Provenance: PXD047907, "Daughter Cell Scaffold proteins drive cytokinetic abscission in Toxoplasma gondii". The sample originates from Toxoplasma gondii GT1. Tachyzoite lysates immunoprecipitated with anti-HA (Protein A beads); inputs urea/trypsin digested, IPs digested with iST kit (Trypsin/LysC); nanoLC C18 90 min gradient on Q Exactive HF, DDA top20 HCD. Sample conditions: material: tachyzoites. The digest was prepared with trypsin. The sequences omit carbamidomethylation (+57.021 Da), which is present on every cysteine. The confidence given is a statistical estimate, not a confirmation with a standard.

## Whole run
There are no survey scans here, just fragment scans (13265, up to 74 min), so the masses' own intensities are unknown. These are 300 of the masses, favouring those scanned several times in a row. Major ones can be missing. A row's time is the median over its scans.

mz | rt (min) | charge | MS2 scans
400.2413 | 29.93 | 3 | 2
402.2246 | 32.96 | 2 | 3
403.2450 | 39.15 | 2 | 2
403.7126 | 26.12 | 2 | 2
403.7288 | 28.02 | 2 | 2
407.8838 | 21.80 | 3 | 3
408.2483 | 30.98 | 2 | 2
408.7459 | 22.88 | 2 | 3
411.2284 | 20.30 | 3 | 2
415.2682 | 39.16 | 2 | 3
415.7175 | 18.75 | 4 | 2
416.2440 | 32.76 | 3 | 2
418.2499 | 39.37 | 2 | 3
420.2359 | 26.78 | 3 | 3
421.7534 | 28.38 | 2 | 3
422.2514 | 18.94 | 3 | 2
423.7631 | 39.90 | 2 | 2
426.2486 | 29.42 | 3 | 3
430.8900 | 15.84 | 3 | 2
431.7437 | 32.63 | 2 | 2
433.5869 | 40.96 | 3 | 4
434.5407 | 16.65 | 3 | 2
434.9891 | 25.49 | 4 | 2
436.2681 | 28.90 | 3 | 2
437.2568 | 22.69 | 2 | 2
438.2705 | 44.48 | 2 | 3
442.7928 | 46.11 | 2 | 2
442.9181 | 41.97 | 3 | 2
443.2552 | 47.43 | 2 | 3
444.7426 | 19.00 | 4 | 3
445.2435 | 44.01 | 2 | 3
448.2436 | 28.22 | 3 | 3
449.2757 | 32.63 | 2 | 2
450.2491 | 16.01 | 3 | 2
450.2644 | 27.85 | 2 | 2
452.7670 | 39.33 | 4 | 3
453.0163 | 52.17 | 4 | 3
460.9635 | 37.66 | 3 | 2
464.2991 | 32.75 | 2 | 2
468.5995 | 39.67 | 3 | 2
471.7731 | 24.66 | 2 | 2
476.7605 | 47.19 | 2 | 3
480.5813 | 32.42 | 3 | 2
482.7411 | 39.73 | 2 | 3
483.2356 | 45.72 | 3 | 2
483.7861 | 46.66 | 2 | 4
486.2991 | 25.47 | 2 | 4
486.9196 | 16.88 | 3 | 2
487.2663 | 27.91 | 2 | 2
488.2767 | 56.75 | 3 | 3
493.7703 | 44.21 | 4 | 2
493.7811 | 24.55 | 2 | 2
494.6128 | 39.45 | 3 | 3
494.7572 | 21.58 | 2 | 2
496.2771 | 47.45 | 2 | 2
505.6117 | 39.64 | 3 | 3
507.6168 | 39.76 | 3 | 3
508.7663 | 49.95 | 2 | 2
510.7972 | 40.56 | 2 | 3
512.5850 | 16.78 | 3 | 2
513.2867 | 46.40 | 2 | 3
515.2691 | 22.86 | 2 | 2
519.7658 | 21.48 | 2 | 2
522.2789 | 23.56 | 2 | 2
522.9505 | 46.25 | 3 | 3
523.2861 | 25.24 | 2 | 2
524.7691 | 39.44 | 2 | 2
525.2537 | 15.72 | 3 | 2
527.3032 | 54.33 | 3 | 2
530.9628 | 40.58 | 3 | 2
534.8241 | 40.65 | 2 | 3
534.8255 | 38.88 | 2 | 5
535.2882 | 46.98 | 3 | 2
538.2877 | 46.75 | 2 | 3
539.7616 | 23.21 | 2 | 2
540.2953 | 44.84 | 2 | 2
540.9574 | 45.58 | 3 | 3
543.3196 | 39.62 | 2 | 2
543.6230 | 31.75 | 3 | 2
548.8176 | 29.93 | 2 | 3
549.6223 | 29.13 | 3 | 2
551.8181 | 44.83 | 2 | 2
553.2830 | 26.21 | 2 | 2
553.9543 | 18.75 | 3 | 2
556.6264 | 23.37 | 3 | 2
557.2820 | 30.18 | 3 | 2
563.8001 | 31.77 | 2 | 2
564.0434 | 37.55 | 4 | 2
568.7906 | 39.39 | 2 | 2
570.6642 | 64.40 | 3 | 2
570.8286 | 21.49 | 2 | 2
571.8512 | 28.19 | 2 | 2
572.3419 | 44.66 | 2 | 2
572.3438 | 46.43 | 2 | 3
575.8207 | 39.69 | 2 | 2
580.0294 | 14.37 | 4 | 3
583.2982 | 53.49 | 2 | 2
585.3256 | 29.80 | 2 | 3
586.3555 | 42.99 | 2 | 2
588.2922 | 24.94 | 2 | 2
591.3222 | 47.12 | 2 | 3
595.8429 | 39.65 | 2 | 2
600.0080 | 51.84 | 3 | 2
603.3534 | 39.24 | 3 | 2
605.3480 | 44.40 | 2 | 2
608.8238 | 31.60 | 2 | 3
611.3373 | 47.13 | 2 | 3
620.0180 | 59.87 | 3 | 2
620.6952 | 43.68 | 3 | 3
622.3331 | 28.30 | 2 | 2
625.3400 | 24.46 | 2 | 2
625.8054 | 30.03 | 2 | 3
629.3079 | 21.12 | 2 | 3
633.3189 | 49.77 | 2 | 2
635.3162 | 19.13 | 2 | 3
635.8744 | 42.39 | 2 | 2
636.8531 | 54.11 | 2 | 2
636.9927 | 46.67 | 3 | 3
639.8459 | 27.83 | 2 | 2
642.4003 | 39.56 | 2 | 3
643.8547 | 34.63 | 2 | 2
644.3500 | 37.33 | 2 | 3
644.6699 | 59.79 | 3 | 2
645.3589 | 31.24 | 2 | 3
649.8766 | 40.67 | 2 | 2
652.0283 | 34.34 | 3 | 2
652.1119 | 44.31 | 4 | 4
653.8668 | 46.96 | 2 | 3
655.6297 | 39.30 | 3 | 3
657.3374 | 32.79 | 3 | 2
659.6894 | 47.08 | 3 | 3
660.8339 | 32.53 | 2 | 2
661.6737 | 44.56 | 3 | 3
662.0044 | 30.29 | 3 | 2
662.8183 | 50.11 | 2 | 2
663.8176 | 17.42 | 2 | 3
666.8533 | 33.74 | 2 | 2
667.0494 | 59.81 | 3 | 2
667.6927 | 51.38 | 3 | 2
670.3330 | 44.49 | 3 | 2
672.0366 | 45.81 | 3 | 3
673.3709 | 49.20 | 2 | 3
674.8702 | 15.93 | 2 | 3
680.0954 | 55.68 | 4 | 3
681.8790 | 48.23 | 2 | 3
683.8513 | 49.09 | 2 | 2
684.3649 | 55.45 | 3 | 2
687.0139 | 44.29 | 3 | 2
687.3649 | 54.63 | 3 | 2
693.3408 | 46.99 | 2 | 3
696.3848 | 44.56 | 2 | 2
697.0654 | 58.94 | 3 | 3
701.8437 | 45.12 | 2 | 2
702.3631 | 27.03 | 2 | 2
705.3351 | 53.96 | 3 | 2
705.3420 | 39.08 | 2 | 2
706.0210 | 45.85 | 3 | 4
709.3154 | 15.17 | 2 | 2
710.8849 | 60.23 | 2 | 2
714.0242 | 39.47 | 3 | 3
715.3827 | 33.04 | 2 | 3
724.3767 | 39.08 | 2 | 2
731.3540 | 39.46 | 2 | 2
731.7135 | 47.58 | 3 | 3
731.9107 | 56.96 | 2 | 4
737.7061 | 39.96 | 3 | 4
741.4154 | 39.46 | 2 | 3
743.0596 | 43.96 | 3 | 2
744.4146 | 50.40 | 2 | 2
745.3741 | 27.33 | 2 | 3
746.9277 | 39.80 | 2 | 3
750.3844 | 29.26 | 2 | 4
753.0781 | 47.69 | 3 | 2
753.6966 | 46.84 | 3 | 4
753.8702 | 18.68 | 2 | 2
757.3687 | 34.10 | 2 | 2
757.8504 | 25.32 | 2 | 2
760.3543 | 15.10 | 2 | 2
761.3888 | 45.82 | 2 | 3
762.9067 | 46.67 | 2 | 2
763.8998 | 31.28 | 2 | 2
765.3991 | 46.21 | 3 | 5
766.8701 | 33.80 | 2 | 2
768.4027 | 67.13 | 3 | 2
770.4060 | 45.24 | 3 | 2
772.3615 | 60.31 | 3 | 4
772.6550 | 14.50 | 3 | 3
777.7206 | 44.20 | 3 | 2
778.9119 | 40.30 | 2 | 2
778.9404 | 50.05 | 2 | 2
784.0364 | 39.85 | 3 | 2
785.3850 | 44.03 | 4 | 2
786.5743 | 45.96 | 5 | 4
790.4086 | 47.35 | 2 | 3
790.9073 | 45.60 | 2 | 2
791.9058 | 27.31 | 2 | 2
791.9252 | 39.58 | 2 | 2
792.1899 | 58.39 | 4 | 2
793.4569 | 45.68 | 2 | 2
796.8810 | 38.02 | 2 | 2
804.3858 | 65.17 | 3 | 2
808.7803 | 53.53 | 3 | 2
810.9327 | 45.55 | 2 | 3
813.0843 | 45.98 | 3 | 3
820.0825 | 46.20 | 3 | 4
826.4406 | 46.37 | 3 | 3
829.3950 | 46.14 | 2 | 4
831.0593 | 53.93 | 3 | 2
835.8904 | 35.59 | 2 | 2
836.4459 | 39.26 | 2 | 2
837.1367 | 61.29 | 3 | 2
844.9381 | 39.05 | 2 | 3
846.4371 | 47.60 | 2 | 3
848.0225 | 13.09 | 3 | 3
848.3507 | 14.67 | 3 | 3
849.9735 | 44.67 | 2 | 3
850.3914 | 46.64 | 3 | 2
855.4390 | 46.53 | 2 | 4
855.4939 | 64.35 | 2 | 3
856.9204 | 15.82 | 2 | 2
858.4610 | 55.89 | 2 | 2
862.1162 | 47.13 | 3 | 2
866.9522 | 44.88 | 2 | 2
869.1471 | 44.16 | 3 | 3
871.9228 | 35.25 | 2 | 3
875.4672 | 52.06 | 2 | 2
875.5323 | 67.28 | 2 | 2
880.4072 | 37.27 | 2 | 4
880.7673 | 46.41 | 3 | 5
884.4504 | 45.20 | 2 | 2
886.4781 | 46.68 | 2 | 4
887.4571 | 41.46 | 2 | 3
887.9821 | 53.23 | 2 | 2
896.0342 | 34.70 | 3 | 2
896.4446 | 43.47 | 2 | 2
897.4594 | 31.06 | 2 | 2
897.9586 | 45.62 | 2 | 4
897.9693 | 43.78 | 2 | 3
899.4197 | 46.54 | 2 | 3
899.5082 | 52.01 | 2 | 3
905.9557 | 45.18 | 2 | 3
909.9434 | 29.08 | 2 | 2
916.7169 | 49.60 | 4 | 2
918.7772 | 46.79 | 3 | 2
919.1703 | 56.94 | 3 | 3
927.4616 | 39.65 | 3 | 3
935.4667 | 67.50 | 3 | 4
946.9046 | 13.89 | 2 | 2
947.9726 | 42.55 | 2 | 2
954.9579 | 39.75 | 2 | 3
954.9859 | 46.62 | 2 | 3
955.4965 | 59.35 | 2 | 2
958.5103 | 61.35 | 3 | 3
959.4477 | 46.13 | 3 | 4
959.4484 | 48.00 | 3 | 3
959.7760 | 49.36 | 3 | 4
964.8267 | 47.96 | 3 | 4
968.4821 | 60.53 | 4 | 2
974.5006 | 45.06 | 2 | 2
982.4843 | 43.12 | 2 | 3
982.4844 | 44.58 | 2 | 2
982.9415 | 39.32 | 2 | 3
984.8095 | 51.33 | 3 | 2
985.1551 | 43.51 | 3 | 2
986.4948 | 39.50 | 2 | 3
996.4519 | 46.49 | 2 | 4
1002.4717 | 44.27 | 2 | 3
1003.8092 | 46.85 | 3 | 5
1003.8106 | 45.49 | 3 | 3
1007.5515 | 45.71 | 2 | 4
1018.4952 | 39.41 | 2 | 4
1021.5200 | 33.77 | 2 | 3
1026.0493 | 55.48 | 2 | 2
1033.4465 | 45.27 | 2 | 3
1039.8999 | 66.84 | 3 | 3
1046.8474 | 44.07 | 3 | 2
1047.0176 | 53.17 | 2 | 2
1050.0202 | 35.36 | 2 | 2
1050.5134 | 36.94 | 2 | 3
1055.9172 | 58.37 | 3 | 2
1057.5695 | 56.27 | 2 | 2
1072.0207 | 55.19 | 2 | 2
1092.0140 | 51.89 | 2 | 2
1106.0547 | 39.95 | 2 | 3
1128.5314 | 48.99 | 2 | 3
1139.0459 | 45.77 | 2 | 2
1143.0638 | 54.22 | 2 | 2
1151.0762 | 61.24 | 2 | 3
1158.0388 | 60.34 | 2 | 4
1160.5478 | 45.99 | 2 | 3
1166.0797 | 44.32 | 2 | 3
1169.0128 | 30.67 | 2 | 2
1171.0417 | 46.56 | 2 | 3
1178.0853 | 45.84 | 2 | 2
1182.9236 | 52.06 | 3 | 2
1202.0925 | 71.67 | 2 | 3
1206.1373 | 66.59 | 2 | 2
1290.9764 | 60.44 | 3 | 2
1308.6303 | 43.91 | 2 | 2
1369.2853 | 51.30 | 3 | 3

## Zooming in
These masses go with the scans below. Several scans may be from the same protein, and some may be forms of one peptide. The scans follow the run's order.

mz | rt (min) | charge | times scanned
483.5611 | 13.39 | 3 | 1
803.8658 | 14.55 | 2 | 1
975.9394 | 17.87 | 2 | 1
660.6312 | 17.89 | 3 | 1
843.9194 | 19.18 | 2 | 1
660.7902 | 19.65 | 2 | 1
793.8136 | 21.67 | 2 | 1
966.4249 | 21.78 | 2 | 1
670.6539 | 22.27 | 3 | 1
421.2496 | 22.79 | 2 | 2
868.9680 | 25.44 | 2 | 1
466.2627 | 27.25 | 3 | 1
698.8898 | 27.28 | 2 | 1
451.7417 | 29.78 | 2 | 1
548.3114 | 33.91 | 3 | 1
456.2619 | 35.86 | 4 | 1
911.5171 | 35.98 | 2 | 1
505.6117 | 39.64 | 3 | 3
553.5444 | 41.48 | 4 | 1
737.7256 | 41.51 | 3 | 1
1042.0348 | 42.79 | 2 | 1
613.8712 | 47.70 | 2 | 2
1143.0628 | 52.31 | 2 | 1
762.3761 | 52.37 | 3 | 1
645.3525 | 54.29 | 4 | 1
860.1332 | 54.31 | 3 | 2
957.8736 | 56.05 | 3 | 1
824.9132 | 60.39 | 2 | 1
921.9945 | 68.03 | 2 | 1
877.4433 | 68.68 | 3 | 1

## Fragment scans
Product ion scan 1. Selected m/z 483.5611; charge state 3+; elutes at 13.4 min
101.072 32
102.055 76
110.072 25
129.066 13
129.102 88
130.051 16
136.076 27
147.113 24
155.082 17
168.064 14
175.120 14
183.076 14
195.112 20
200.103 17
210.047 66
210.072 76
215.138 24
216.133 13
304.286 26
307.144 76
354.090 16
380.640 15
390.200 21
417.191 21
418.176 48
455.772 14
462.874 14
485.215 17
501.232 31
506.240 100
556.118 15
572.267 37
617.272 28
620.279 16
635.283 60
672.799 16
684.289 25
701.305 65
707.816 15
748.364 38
Best match: KEDQAELEAQCK, probability 0.99
Source protein: 60S ribosomal protein L7a (TGGT1_261570, A0A125YW74)
Annotation: imm. Q at 101.072; imm. E at 102.055; y1-H2O at 129.102; y1 at 147.113; internal QA at 200.103; y2 at 307.144; y3-H2O at 417.191; y3-NH3 at 418.176; b4 at 501.232; y4 at 506.240; b5 at 572.267; y5-H2O at 617.272; y5 at 635.283; b6-NH3 at 684.289; b6 at 701.305; y6 at 748.364

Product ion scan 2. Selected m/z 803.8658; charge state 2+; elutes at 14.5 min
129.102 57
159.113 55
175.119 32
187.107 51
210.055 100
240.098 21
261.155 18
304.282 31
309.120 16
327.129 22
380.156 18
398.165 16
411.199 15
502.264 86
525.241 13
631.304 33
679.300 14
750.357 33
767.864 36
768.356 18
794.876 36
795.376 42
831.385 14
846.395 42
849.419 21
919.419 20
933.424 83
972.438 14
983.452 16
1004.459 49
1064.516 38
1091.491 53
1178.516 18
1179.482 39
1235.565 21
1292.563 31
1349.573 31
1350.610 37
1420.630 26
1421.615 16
Best match: SVAGGGSSASSQEPTER, probability 0.99
Source protein: WD domain, G-beta repeat-containing protein (TGGT1_230030, S7WIQ7)
Annotation: a2 at 159.113; y1 at 175.119; b2 at 187.107; b6-H2O at 411.199; y4 at 502.264; y5 at 631.304; y7 at 846.395; y8 at 933.424; y9 at 1004.459; y10 at 1091.491; y11 at 1178.516; y12 at 1235.565; y13 at 1292.563; y14 at 1349.573; y15 at 1420.630

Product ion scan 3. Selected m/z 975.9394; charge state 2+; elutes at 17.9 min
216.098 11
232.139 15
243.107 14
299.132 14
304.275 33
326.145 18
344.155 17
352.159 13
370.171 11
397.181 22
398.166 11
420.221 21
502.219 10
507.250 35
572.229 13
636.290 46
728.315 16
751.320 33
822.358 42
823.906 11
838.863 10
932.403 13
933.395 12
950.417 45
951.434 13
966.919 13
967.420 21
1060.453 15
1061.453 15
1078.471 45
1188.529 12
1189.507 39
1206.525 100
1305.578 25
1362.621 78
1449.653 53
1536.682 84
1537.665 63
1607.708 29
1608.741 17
Best match: AGNTASSGVQQQADESSTGR, probability 0.99
Source protein: diphosphoinositol-pentakisphosphate 1-kinase (TGGT1_304650, S7UTW0)
Annotation: internal NT at 216.098; y2 at 232.139; b3 at 243.107; b4-H2O at 326.145; b4 at 344.155; b5-H2O at 397.181; b5-NH3 at 398.166; y4 at 420.221; b6 at 502.219; y5 at 507.250; b7-NH3 at 572.229; y6 at 636.290; b9-NH3 at 728.315; y7 at 751.320; y8 at 822.358; y9-H2O at 932.403; y9-NH3 at 933.395; y9 at 950.417; precursor-H2O 2+ at 966.919; precursor-NH3 2+ at 967.420; y10-H2O at 1060.453; y10-NH3 at 1061.453; y10 at 1078.471; y11-H2O at 1188.529; y11-NH3 at 1189.507; y11 at 1206.525; y12 at 1305.578; y13 at 1362.621; y14 at 1449.653; y15 at 1536.682; y16 at 1607.708

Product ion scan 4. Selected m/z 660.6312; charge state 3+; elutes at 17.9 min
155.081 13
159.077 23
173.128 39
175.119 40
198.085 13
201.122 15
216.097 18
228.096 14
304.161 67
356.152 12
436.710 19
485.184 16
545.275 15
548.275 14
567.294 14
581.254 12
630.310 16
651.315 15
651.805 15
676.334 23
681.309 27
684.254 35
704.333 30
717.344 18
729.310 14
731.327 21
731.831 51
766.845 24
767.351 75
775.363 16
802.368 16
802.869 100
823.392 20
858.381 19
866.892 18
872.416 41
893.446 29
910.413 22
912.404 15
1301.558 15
Best match: SSHGDAEPPETPAGQAGSER, probability 0.90
Source protein: PAP/OAS1 substrate-binding-related domain-containing protein (TGGT1_214990, S7URB6)
Annotation: y1 at 175.119; y4-NH3 2+ at 216.097; y2 at 304.161; y9 2+ at 436.710; b7 at 684.254; y7 at 704.333; b15 2+ at 731.327; b16 2+ at 766.845; y8 at 775.363; y9 at 872.416

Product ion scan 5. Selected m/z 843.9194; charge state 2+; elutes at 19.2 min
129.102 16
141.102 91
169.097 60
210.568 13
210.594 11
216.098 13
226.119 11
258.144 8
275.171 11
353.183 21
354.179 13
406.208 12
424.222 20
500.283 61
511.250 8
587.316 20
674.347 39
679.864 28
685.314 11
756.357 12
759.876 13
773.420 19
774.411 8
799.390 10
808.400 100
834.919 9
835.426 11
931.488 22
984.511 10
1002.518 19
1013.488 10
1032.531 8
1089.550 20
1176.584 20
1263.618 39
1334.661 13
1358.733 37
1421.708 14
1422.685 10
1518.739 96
Best match: APPSASSSASAVSSPQQK, probability 0.99
Source protein: CS domain-containing protein (TGGT1_257310, S7UYZ6)
Annotation: y1-H2O at 129.102; a2 at 141.102; b2 at 169.097; internal PQ at 226.119; y2-NH3 at 258.144; y2 at 275.171; b4 at 353.183; internal PQQ at 354.179; b5-H2O at 406.208; b5 at 424.222; y4 at 500.283; b6 at 511.250; y5 at 587.316; y6 at 674.347; b8 at 685.314; b9 at 756.357; y16 2+ at 759.876; y7 at 773.420; y17-H2O 2+ at 799.390; y17 2+ at 808.400; precursor-H2O 2+ at 834.919; precursor-H2O 2+ 13C at 835.426; y9 at 931.488; y10-H2O at 984.511; y10 at 1002.518; b12 at 1013.488; y11 at 1089.550; y12 at 1176.584; y13 at 1263.618; y14 at 1334.661; y15 at 1421.708; y16 at 1518.739

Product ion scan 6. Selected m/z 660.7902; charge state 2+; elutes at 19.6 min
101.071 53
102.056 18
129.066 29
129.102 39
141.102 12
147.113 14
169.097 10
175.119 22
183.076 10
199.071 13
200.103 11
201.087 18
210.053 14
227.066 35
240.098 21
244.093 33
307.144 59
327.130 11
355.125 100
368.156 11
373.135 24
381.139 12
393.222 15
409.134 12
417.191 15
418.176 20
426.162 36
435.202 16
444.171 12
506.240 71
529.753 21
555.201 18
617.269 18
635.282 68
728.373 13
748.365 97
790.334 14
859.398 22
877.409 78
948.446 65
Relative to scan 1, the neutral mass is about 128.10 Da lighter. The peaks in common include that scan's y1, y2, y4, y5 and y6. Shifted by that mass: that scan's b4 to 373.135 (b3 here), b5 to 444.171 (b4 here).
Best match: EDQAELEAQCK, probability 0.99
Source protein: 60S ribosomal protein L7a (TGGT1_261570, A0A125YW74)
Annotation: imm. Q at 101.071; a1 at 102.056; y1-H2O at 129.102; y1 at 147.113; internal AE-H2O at 183.076; internal QA at 200.103; internal AE at 201.087; b2-H2O at 227.066; internal DQ at 244.093; y2 at 307.144; b3-H2O at 355.125; b3 at 373.135; y3-H2O at 417.191; y3-NH3 at 418.176; b4-H2O at 426.162; y3 at 435.202; b4 at 444.171; y4 at 506.240; y9-H2O 2+ at 529.753; b5-H2O at 555.201; y5-H2O at 617.269; y5 at 635.282; y6 at 748.365; y7-H2O at 859.398; y7 at 877.409; y8 at 948.446

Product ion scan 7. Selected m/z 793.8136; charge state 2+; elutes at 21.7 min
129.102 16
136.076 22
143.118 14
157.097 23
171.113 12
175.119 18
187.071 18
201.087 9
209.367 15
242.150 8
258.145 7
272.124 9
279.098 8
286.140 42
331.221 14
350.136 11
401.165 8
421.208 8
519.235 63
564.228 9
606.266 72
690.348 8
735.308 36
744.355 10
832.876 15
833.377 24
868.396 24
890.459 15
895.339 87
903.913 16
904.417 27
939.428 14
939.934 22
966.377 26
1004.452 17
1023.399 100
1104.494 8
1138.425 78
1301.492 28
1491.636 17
Best match: VGEYDGACESPSCR, probability 0.99
Source protein: Calmodulin (TGGT1_257680, A0A125YYD3)
Annotation: a2 at 129.102; imm. Y at 136.076; b2 at 157.097; y1 at 175.119; internal GE at 187.071; a3 at 258.145; internal SPS at 272.124; internal YD at 279.098; b3 at 286.140; internal GEY at 350.136; internal ESPS at 401.165; y4 at 519.235; b5 at 564.228; y5 at 606.266; y6 at 735.308; y7 at 895.339; y8 at 966.377; y9 at 1023.399; y10 at 1138.425; y11 at 1301.492

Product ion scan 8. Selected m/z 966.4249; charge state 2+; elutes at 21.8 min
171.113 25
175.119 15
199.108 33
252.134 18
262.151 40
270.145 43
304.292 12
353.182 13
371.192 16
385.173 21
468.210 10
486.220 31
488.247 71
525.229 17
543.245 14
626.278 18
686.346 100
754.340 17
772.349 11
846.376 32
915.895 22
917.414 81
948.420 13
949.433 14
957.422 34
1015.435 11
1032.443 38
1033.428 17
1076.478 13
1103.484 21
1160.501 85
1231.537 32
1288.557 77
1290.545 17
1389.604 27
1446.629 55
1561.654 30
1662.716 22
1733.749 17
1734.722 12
Best match: TPATDGTGAGADACPTPESR, probability 0.99
Source protein: CS domain-containing protein (TGGT1_257310, S7UYZ6)
Annotation: a2 at 171.113; y1 at 175.119; b2 at 199.108; b3-H2O at 252.134; y2 at 262.151; b3 at 270.145; b4-H2O at 353.182; b4 at 371.192; internal PATD at 385.173; b5-H2O at 468.210; b5 at 486.220; y4 at 488.247; b6-H2O at 525.229; b6 at 543.245; b7-H2O at 626.278; y6 at 686.346; b9-H2O at 754.340; b9 at 772.349; y7 at 846.376; y19 2+ at 915.895; y8 at 917.414; precursor-H2O 2+ at 957.422; b12 at 1015.435; y9 at 1032.443; y10 at 1103.484; y11 at 1160.501; y12 at 1231.537; y13 at 1288.557; y14 at 1389.604; y15 at 1446.629; y16 at 1561.654; y17 at 1662.716; y18 at 1733.749

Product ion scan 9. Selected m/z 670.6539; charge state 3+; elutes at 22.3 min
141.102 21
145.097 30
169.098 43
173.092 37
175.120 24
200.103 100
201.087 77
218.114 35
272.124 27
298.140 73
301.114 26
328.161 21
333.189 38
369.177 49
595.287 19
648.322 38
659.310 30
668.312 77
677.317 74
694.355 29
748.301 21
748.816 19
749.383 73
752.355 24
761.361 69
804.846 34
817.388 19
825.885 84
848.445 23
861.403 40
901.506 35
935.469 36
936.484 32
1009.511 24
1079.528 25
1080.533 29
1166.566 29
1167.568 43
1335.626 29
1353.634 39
Best match: AEEHKVN[Deamidated]GVEGTTPAEAAQA, probability 0.75 / none of these, probability 0.25
Source protein: CS domain-containing protein (TGGT1_321520, A0A125YW01), if the peptide is right
Annotation: internal PA-CO at 141.102; internal PA at 169.098; a2 at 173.092; y2-H2O at 200.103; b2 at 201.087; y2 at 218.114; y3-NH3 at 272.124; b5 2+ at 298.140; internal PAEA at 369.177; b5 at 595.287; b13-H2O 2+ at 668.312; b13 2+ at 677.317; b6 at 694.355; b15-H2O 2+ at 752.355; b15 2+ at 761.361; b16 2+ at 825.885; b17 2+ at 861.403; b13-H2O at 1335.626; b13 at 1353.634

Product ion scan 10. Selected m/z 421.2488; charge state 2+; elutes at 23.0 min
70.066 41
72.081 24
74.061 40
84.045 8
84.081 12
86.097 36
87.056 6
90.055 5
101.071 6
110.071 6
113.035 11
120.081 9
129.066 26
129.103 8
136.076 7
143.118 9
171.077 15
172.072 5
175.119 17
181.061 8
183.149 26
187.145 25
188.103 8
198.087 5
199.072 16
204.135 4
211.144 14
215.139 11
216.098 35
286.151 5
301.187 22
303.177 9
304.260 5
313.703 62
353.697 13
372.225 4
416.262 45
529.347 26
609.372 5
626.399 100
Best match: TNPLLQR, probability 0.99
Source protein: 40S ribosomal protein S24 (TGGT1_215460, S7UQS1)
Annotation: imm. P at 70.066; a1 at 74.061; imm. Q-NH3 at 84.045; imm. L/I at 86.097; imm. N at 87.056; imm. Q at 101.071; y1 at 175.119; internal PL-CO at 183.149; a2 at 188.103; b2-H2O at 198.087; b2-NH3 at 199.072; internal PL at 211.144; b2 at 216.098; y2-NH3 at 286.151; y2 at 303.177; y5 2+ at 313.703; y3 at 416.262; y4 at 529.347; y5-NH3 at 609.372; y5 at 626.399

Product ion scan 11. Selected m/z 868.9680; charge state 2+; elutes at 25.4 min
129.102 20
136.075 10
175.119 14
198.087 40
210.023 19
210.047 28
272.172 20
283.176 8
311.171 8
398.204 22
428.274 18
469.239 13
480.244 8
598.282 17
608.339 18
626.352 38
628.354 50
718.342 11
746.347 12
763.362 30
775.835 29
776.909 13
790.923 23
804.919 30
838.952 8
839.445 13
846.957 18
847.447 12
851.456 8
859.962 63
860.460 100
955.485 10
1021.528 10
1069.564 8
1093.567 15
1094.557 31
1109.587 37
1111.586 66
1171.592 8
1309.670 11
Best match: KGPETIPGLTDAERPR, probability 0.90
Source protein: 40S ribosomal protein S6 (TGGT1_210690, A0A125YZ10)
Annotation: y1 at 175.119; y2 at 272.172; b3 at 283.176; y3 at 428.274; b6-H2O at 608.339; b6 at 626.352; y5 at 628.354; y15 2+ at 804.919; precursor-H2O 2+ at 859.962; precursor-NH3 2+ at 860.460; y10-H2O at 1093.567; y10-NH3 at 1094.557; b11 at 1109.587; y10 at 1111.586; b13 at 1309.670

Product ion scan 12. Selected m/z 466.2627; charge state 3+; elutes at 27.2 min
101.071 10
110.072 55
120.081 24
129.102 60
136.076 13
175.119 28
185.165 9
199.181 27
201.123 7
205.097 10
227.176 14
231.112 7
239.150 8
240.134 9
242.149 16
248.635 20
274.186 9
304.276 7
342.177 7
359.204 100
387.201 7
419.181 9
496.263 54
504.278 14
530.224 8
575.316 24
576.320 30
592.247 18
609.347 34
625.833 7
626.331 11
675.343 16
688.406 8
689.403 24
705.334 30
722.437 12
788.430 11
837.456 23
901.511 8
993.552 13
Best match: KQFGVDILHPSR, probability 0.99
Source protein: 40S ribosomal protein S24 (TGGT1_215460, S7UQS1)
Annotation: imm. Q at 101.071; imm. H at 110.072; b2-H2O 2+ at 120.081; y1 at 175.119; internal IL-CO at 199.181; internal FG at 205.097; internal IL at 227.176; b2-H2O at 239.150; b2-NH3 at 240.134; y4 2+ at 248.635; y3-NH3 at 342.177; y3 at 359.204; b3-NH3 at 387.201; y4 at 496.263; y5 at 609.347; y11-H2O 2+ at 625.833; y11-NH3 2+ at 626.331; b6 at 675.343; y6 at 722.437; b7 at 788.430; y7 at 837.456; b8 at 901.511; y9 at 993.552

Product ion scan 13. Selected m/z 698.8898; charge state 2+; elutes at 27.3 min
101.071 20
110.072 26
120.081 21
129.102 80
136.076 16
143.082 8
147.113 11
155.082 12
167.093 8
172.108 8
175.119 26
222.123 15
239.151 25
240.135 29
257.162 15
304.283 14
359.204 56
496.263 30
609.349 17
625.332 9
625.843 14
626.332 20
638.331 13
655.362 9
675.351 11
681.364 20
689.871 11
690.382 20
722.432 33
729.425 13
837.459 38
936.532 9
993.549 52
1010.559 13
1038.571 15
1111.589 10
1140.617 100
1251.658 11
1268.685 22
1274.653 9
Same neutral mass as scan 12, in a different charge state and at about the same time. Shared peaks include that scan's b6, y1, y3, y4, y5, y6, y7 and y9.
Best match: KQFGVDILHPSR, probability 0.99
Source protein: 40S ribosomal protein S24 (TGGT1_215460, S7UQS1)
Annotation: imm. Q at 101.071; imm. H at 110.072; imm. F at 120.081; y1 at 175.119; b2-H2O at 239.151; b2-NH3 at 240.135; b2 at 257.162; y3 at 359.204; y4 at 496.263; y5 at 609.349; y11-H2O 2+ at 625.843; y11-NH3 2+ at 626.332; b6 at 675.351; precursor-NH3 2+ at 690.382; y6 at 722.432; y7 at 837.459; y8 at 936.532; y9 at 993.549; b9 at 1038.571; y10 at 1140.617; y11-NH3 at 1251.658; y11 at 1268.685

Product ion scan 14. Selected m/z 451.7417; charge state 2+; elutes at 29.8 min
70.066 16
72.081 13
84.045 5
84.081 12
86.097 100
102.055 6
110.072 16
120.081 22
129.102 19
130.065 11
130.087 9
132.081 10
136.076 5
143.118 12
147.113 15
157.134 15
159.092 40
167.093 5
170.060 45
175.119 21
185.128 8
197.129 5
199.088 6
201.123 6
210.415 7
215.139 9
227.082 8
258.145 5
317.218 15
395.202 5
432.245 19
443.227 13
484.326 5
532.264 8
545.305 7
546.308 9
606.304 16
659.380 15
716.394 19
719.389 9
Best match: WGGGIN[Deamidated]GIK, probability 0.99
Source protein: 60S ribosomal protein L7a (TGGT1_261570, A0A125YW74)
Annotation: imm. K-NH3 at 84.081; imm. L/I at 86.097; y1-H2O at 129.102; y1-NH3 at 130.087; y1 at 147.113; imm. W at 159.092; y3 at 317.218; y4 at 432.245; precursor-NH3 2+ at 443.227; y8 at 716.394

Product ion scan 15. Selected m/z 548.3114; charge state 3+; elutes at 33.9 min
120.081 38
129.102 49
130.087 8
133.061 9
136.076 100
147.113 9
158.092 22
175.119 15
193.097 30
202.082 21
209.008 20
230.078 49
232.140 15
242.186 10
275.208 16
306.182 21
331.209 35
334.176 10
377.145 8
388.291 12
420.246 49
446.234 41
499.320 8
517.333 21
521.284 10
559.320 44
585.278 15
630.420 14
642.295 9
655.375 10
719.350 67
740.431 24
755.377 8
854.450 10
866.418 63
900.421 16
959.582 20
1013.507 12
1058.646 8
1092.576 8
Best match: YGINHVTDLIEIKK, probability 0.99
Source protein: 60S ribosomal protein L7a (TGGT1_261570, A0A125YW74)
Annotation: y1-H2O at 129.102; y1-NH3 at 130.087; imm. Y at 136.076; y1 at 147.113; a2 at 193.097; y2 at 275.208; a3 at 306.182; b3 at 334.176; y3 at 388.291; y4-H2O at 499.320; y4 at 517.333; b5 at 585.278; y5 at 630.420; y11 2+ at 655.375; y13 2+ at 740.431; b8 at 900.421; y8 at 959.582; b9 at 1013.507; y9 at 1058.646

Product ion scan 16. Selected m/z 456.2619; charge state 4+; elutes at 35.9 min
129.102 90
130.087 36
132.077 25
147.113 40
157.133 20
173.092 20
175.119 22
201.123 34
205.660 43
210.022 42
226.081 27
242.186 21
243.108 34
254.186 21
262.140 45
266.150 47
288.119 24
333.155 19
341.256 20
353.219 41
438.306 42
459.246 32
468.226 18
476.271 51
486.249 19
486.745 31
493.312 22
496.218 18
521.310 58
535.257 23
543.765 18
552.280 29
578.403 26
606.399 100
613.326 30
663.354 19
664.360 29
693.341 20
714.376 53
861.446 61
Best match: LKVPPAINQFTHTLDK, probability 0.99
Source protein: 60S ribosomal protein L7a (TGGT1_261570, A0A125YW74)
Annotation: y1-H2O at 129.102; y1-NH3 at 130.087; y1 at 147.113; b2 at 242.186; internal NQ at 243.108; y2 at 262.140; internal PPA at 266.150; b3 at 341.256; b4 at 438.306; y4-NH3 at 459.246; y4 at 476.271; y8-H2O 2+ at 486.249; y8-NH3 2+ at 486.745; y9-NH3 2+ at 543.765; y9 2+ at 552.280; a6 at 578.403; b6 at 606.399; y5 at 613.326; y6 at 714.376; y7 at 861.446

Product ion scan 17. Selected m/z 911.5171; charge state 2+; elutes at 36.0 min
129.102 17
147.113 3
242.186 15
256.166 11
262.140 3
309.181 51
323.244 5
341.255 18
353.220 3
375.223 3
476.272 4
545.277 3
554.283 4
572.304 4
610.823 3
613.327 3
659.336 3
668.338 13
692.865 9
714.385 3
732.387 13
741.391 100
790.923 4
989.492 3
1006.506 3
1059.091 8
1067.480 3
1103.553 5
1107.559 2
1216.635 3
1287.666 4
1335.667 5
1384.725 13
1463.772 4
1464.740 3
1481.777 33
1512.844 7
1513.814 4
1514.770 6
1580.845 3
The same neutral mass as scan 16, at another charge and at about the same time. Recurring here: scan 16's b2, b3, y1, y2, y4, y5 and y6.
Best match: LKVPPAINQFTHTLDK, probability 0.99
Source protein: 60S ribosomal protein L7a (TGGT1_261570, A0A125YW74)
Annotation: y1-H2O at 129.102; y1 at 147.113; b2 at 242.186; y2 at 262.140; b3-H2O at 323.244; b3 at 341.255; y3 at 375.223; y4 at 476.272; y5 at 613.327; y12 2+ at 692.865; y6 at 714.385; y13-H2O 2+ at 732.387; y13 2+ at 741.391; y14 2+ at 790.923; y9 at 1103.553; y10 at 1216.635; y11 at 1287.666; y12 at 1384.725; y13-H2O at 1463.772; y13-NH3 at 1464.740; y13 at 1481.777; y14 at 1580.845

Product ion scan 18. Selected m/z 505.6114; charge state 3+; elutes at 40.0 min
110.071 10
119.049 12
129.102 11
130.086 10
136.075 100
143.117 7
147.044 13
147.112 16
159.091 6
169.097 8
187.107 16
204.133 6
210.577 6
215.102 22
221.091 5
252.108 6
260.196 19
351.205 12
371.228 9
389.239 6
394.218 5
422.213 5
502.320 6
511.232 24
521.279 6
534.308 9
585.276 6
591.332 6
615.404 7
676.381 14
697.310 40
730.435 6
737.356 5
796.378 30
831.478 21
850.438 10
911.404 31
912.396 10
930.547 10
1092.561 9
Relative to scan 15, the neutral mass is about 128.10 Da lighter. The peaks in common include that scan's b5 and y1. Shifted by that mass: that scan's y3 to 260.196 (y2 here), y4 to 389.239 (y3 here), y5 to 502.320 (y4 here), y8 to 831.478 (y7 here), y9 to 930.547 (y8 here).
Best match: YGINHVTDLIEIK, probability 0.99
Source protein: 60S ribosomal protein L7a (TGGT1_261570, A0A125YW74)
Annotation: imm. H at 110.071; y1-H2O at 129.102; y1-NH3 at 130.086; imm. Y at 136.075; y1 at 147.112; b2 at 221.091; internal NH at 252.108; y2 at 260.196; y3-H2O at 371.228; y3 at 389.239; internal GINH at 422.213; y4 at 502.320; y9 2+ at 534.308; b5 at 585.276; y10 2+ at 591.332; y5 at 615.404; y12 2+ at 676.381; y6 at 730.435; y7 at 831.478; y8 at 930.547

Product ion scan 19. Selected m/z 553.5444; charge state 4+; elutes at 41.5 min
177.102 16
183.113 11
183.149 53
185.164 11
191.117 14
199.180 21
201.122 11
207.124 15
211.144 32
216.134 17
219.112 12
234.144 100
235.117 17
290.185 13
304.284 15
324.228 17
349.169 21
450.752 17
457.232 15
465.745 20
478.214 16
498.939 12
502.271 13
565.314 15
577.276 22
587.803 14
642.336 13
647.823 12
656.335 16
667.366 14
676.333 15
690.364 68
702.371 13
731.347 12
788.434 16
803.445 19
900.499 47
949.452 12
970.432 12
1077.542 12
Best match: KAFAFHLDFPHPIIVEDSK, probability 0.99
Source protein: CS domain-containing protein (TGGT1_321520, A0A125YW01)
Annotation: b2-NH3 at 183.113; internal PI-CO at 183.149; internal AF-CO at 191.117; internal PH-CO at 207.124; internal PI at 211.144; y2-H2O at 216.134; internal AF at 219.112; y2 at 234.144; internal PH at 235.117; internal PII at 324.228; y3 at 349.169; y8 2+ at 450.752; b8-NH3 2+ at 457.232; b8 2+ at 465.745; y4 at 478.214; b5 at 565.314; y5 at 577.276; b10 2+ at 587.803; b11-NH3 2+ at 647.823; b11 2+ at 656.335; internal PIIVED at 667.366; y6 at 690.364; b6 at 702.371; y7 at 803.445; y8 at 900.499; b9 at 1077.542

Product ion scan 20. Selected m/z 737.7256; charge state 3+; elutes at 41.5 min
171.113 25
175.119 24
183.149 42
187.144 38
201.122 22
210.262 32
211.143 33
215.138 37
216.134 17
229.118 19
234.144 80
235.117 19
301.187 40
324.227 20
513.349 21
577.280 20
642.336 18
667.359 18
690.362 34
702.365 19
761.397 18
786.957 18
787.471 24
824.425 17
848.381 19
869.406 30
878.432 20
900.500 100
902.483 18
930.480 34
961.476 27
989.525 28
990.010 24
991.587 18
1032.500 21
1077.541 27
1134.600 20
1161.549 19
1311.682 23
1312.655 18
The same neutral mass as scan 19, in a different charge state and at about the same time. Shared peaks include that scan's b6, b9, y2, y5, y6 and y8.
Best match: KAFAFHLDFPHPIIVEDSK, probability 0.90
Source protein: CS domain-containing protein (TGGT1_321520, A0A125YW01)
Annotation: y2-H2O at 216.134; y2 at 234.144; internal PII at 324.227; y5 at 577.280; internal PIIVED at 667.359; y6 at 690.362; b6 at 702.365; b13 2+ at 761.397; y8 at 900.500; a8 at 902.483; b8 at 930.480; b17 2+ at 989.525; b9 at 1077.541; y10 at 1134.600; b11 at 1311.682

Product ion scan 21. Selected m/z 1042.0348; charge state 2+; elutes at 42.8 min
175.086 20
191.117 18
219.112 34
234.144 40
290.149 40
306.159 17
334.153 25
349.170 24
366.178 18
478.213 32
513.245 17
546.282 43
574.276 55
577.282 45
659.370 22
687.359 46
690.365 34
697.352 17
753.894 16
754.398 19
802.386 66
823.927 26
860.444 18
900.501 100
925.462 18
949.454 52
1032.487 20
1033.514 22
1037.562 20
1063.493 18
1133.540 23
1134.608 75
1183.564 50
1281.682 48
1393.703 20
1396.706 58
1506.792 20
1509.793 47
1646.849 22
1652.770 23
Against scan 19, this peptide measures about 128.09 Da lighter. Recurring here: that scan's y2, y3, y4, y5, y6 and y8. Moved by the same mass: scan 19's b6 to 574.276 (b5 here), b9 to 949.454 (b8 here).
Best match: AFAFHLDFPHPIIVEDSK, probability 0.99
Source protein: CS domain-containing protein (TGGT1_321520, A0A125YW01)
Annotation: a2 at 191.117; b2 at 219.112; y2 at 234.144; b3 at 290.149; y3 at 349.170; internal FAF at 366.178; y4 at 478.213; internal FHLD at 513.245; a5 at 546.282; b5 at 574.276; y5 at 577.282; b6 at 687.359; y6 at 690.365; b12 2+ at 697.352; b13 2+ at 753.894; b13 2+ 13C at 754.398; b7 at 802.386; y14 2+ at 823.927; y8 at 900.501; b16 2+ at 925.462; b8 at 949.454; precursor-NH3 2+ at 1033.514; y9 at 1037.562; y10 at 1134.608; b10 at 1183.564; y11 at 1281.682; b12 at 1393.703; y12 at 1396.706; b13 at 1506.792; y13 at 1509.793; y14 at 1646.849

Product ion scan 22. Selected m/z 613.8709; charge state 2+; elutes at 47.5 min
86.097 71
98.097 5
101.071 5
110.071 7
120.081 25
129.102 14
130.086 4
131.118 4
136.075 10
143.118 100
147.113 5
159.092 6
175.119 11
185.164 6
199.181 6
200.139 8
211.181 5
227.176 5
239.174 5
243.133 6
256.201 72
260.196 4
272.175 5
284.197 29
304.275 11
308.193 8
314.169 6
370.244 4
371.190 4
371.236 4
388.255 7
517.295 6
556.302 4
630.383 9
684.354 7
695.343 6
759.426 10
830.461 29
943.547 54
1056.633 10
Best match: unidentified

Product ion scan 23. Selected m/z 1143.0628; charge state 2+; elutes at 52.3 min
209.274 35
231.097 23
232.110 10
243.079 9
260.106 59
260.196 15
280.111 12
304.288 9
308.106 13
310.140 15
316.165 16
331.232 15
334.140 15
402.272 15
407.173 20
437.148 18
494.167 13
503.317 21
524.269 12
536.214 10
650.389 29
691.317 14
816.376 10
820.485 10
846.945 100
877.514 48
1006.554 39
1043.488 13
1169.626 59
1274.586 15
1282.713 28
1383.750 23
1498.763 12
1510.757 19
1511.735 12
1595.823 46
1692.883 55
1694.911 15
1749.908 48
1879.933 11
Best match: VCFEGPPDTLYEGGIFTAALK, probability 0.99
Source protein: Ubiquitin-conjugating enzyme subfamily protein (TGGT1_202820, S7UV33)
Annotation: a2 at 232.110; b2 at 260.106; y2 at 260.196; internal CF-CO at 280.111; internal CF at 308.106; internal PPD at 310.140; y3 at 331.232; internal FEG at 334.140; y4 at 402.272; b3 at 407.173; internal CFE at 437.148; internal CFEG at 494.167; y5 at 503.317; internal PPDTL at 524.269; b4 at 536.214; y6 at 650.389; y8 at 820.485; y16 2+ at 846.945; y9 at 877.514; y10 at 1006.554; y11 at 1169.626; y12 at 1282.713; y13 at 1383.750; y14 at 1498.763; y15 at 1595.823; y16 at 1692.883; y17 at 1749.908

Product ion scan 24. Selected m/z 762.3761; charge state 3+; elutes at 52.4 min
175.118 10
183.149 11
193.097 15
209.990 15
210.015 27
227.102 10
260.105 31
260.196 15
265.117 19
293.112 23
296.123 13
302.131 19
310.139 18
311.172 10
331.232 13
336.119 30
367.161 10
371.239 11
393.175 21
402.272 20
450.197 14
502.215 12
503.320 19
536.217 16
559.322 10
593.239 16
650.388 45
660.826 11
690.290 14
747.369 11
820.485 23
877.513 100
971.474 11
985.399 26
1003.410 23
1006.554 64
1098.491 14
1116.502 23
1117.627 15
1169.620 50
Same neutral mass as scan 23, at another charge and at about the same time. Shared peaks include that scan's y3, y4, y5, y6, y8, y9, y10 and y11.
Best match: VCFEGPPDTLYEGGIFTAALK, probability 0.99
Source protein: Ubiquitin-conjugating enzyme subfamily protein (TGGT1_202820, S7UV33)
Annotation: b2 at 260.105; y2 at 260.196; internal YE-CO at 265.117; internal YE at 293.112; internal PPD at 310.139; y3 at 331.232; internal GPPD at 367.161; y4 at 402.272; y5 at 503.320; b4 at 536.217; b5 at 593.239; y6 at 650.388; b6 at 690.290; y8 at 820.485; y9 at 877.513; b9-H2O at 985.399; b9 at 1003.410; y10 at 1006.554; b10-H2O at 1098.491; b10 at 1116.502; y11 at 1169.620

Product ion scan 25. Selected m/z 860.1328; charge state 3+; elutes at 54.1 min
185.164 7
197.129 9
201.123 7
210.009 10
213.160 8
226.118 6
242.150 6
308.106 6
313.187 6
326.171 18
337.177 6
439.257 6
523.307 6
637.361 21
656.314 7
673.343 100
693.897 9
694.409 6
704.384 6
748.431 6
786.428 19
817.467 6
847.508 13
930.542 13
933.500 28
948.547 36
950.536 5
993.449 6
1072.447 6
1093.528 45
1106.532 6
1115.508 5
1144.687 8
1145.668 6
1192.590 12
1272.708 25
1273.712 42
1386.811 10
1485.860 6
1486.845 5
Best match: LVVIAHDVTPVELVCFIPQLCR, probability 0.99
Source protein: 60S ribosomal protein L7a (TGGT1_261570, A0A125YW74)
Annotation: a2 at 185.164; internal PV at 197.129; internal VT at 201.123; b2 at 213.160; internal PQ at 226.118; internal QL at 242.150; internal CF at 308.106; internal PVE at 326.171; y5 2+ at 337.177; internal PVEL at 439.257; b10 2+ at 523.307; b12 2+ at 637.361; y5-NH3 at 656.314; y5 at 673.343; b13 2+ at 693.897; b7 at 748.431; y6 at 786.428; b8 at 847.508; b9-H2O at 930.542; y7 at 933.500; b9 at 948.547; y8 at 1093.528; b11 at 1144.687; y9 at 1192.590; b12 at 1273.712; b13 at 1386.811; b14 at 1485.860

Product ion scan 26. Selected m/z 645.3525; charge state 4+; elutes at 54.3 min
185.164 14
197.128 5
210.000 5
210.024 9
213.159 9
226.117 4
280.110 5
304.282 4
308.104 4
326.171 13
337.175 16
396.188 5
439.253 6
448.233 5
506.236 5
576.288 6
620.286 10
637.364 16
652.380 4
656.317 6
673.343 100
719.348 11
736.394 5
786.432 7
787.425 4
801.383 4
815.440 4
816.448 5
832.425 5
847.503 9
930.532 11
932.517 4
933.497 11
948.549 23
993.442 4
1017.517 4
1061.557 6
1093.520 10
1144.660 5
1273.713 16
The same neutral mass as scan 25, in a different charge state and at about the same time. Shared peaks include scan 25's b9, b12, b12 2+, y5, y5 2+, y6, y7 and y8.
Best match: LVVIAHDVTPVELVCFIPQLCR, probability 0.99
Source protein: 60S ribosomal protein L7a (TGGT1_261570, A0A125YW74)
Annotation: a2 at 185.164; internal PV at 197.128; b2 at 213.159; internal PQ at 226.117; internal CF-CO at 280.110; internal CF at 308.104; internal PVE at 326.171; y5 2+ at 337.175; internal PVEL at 439.253; y3 at 448.233; y4 at 576.288; b12 2+ at 637.364; y5-NH3 at 656.317; y5 at 673.343; y6 at 786.432; b8 at 847.503; b9-H2O at 930.532; y7 at 933.497; b9 at 948.549; y8 at 1093.520; b11 at 1144.660; b12 at 1273.713

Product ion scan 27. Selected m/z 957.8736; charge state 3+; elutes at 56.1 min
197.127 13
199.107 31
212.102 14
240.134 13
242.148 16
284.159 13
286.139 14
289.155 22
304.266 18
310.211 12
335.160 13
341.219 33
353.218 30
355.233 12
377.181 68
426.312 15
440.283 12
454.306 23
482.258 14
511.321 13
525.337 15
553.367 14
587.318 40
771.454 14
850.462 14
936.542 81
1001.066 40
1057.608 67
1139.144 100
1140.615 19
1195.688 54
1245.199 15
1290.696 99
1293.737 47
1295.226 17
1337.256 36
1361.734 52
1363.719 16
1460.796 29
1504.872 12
Best match: TPSPVLYIEPNRPPLEALLLQLQNR, probability 0.90
Source protein: CBS domain-containing protein (TGGT1_239870, S7W6E3)
Annotation: internal PV at 197.127; b2 at 199.107; internal PN at 212.102; internal LQ at 242.148; internal SPV at 284.159; b3 at 286.139; internal PVL at 310.211; internal LLQ at 355.233; b5 at 482.258; y6 at 771.454; y16 2+ at 936.542; y17 2+ at 1001.066; y18 2+ at 1057.608; y19 2+ at 1139.144; y20 2+ at 1195.688; y21 2+ at 1245.199; y22 2+ at 1293.737; y23 2+ at 1337.256; y13 at 1504.872
Probable co-eluting peptide: VLAGLVAPETLGSLLMTTK (2+, m/z 957.55): b4 at 341.219; b6 at 553.367; y12 at 1290.696; y13 at 1361.734; y14 at 1460.796

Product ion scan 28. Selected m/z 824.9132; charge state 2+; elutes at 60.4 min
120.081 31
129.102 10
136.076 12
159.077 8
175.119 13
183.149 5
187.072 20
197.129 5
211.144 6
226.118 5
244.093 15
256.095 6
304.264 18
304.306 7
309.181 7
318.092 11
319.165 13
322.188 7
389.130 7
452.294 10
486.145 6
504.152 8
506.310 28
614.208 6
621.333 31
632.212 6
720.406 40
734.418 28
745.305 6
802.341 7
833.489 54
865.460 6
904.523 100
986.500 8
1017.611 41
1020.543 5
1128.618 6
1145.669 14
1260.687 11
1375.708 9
Best match: DASDDQLALVDALFR, probability 0.99
Source protein: diphosphoinositol-pentakisphosphate 1-kinase (TGGT1_304650, S7UTW0)
Annotation: imm. F at 120.081; a2 at 159.077; y1 at 175.119; b2 at 187.072; internal DQ at 244.093; b3-H2O at 256.095; internal SDD at 318.092; y2 at 322.188; b4 at 389.130; b5-H2O at 486.145; b5 at 504.152; y4 at 506.310; b6-H2O at 614.208; y5 at 621.333; b6 at 632.212; y6 at 720.406; b7 at 745.305; y7 at 833.489; y8 at 904.523; y9 at 1017.611; y10 at 1145.669; y11 at 1260.687; y12 at 1375.708

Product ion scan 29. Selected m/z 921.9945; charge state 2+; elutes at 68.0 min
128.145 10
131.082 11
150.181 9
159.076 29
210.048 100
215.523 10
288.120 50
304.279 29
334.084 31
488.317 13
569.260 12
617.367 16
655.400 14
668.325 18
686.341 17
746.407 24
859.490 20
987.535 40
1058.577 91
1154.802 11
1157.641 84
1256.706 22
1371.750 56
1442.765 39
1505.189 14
Best match: SAEIADVVAQLEELLSR, probability 0.99
Source protein: Uncharacterized protein (TGGT1_289540, A0A125YZN8)
Annotation: a2 at 131.082; b2 at 159.076; b3 at 288.120; y4 at 488.317; b6-H2O at 569.260; y5 at 617.367; b7-H2O at 668.325; b7 at 686.341; y6 at 746.407; y7 at 859.490; y8 at 987.535; y9 at 1058.577; y10 at 1157.641; y11 at 1256.706; y12 at 1371.750; y13 at 1442.765

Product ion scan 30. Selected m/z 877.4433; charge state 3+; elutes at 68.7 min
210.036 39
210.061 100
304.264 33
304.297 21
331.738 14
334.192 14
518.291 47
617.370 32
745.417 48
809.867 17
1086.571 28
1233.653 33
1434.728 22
Best match: ATFADLYSSLQAEFNNLQVTLER, probability 0.60 / none of these, probability 0.40
Source protein: Uncharacterized protein (TGGT1_289540, A0A125YZN8), if the peptide is right
Annotation: y4 at 518.291; y6 at 745.417; y10 at 1233.653

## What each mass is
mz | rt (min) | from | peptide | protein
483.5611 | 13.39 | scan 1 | KEDQAELEAQCK | 60S ribosomal protein L7a (A0A125YW74)
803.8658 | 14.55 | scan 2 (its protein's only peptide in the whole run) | SVAGGGSSASSQEPTER | WD domain, G-beta repeat-containing protein (S7WIQ7) (rests on one peptide)
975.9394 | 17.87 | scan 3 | AGNTASSGVQQQADESSTGR | diphosphoinositol-pentakisphosphate 1-kinase (S7UTW0)
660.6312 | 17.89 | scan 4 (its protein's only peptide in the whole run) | SSHGDAEPPETPAGQAGSER | PAP/OAS1 substrate-binding-related domain-containing protein (S7URB6) (rests on one peptide)
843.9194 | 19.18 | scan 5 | APPSASSSASAVSSPQQK | CS domain-containing protein (S7UYZ6)
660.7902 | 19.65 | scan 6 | EDQAELEAQCK | 60S ribosomal protein L7a (A0A125YW74)
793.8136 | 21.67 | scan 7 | VGEYDGACESPSCR | Calmodulin (A0A125YYD3)
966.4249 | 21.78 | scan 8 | TPATDGTGAGADACPTPESR | CS domain-containing protein (S7UYZ6)
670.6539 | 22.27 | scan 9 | AEEHKVN[Deamidated]GVEGTTPAEAAQA (uncertain) | CS domain-containing protein (A0A125YW01), if the peptide is right
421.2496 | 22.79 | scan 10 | TNPLLQR | 40S ribosomal protein S24 (S7UQS1)
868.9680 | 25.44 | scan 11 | KGPETIPGLTDAERPR | 40S ribosomal protein S6 (A0A125YZ10)
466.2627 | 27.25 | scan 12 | KQFGVDILHPSR | 40S ribosomal protein S24 (S7UQS1)
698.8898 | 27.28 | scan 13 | KQFGVDILHPSR | 40S ribosomal protein S24 (S7UQS1)
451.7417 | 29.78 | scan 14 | WGGGIN[Deamidated]GIK | 60S ribosomal protein L7a (A0A125YW74)
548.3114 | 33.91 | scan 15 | YGINHVTDLIEIKK | 60S ribosomal protein L7a (A0A125YW74)
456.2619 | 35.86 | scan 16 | LKVPPAINQFTHTLDK | 60S ribosomal protein L7a (A0A125YW74)
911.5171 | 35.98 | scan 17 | LKVPPAINQFTHTLDK | 60S ribosomal protein L7a (A0A125YW74)
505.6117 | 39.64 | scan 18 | YGINHVTDLIEIK | 60S ribosomal protein L7a (A0A125YW74)
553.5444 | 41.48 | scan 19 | KAFAFHLDFPHPIIVEDSK | CS domain-containing protein (A0A125YW01)
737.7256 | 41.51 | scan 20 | KAFAFHLDFPHPIIVEDSK | CS domain-containing protein (A0A125YW01)
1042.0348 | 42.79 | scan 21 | AFAFHLDFPHPIIVEDSK | CS domain-containing protein (A0A125YW01)
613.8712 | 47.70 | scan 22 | unknown | -
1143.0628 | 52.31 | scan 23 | VCFEGPPDTLYEGGIFTAALK | Ubiquitin-conjugating enzyme subfamily protein (S7UV33)
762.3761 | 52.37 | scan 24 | VCFEGPPDTLYEGGIFTAALK | Ubiquitin-conjugating enzyme subfamily protein (S7UV33)
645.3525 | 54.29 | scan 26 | LVVIAHDVTPVELVCFIPQLCR | 60S ribosomal protein L7a (A0A125YW74)
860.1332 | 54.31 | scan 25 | LVVIAHDVTPVELVCFIPQLCR | 60S ribosomal protein L7a (A0A125YW74)
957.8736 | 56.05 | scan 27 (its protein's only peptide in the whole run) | TPSPVLYIEPNRPPLEALLLQLQNR | CBS domain-containing protein (S7W6E3) (rests on one peptide)
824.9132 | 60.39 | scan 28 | DASDDQLALVDALFR | diphosphoinositol-pentakisphosphate 1-kinase (S7UTW0)
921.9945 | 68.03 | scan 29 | SAEIADVVAQLEELLSR | Uncharacterized protein (A0A125YZN8)
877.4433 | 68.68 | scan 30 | ATFADLYSSLQAEFNNLQVTLER (uncertain) | Uncharacterized protein (A0A125YZN8), if the peptide is right

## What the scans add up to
- Scans 1, 6, 14, 15, 16, 17, 18, 25 and 26: 7 peptides of 60S ribosomal protein L7a (TGGT1_261570, A0A125YW74). These scans cover residues 82-97, 145-158, 161-182, 216-227 and 243-251 of its 276 residues.
- Scans 3 and 28: 2 peptides of diphosphoinositol-pentakisphosphate 1-kinase (TGGT1_304650, S7UTW0). These scans cover residues 1063-1077 and 2735-2754 of its 2917 residues.
- Scans 5 and 8: 2 peptides of CS domain-containing protein (TGGT1_257310, S7UYZ6). These scans cover residues 113-130 and 235-254 of its 355 residues.
- Scans 10, 12 and 13: 2 peptides of 40S ribosomal protein S24 (TGGT1_215460, S7UQS1). These scans cover residues 148-166 of its 267 residues.
- Scans 19, 20 and 21: 2 peptides of CS domain-containing protein (TGGT1_321520, A0A125YW01). These scans cover residues 50-68 of its 232 residues. Scan 9 may belong here too.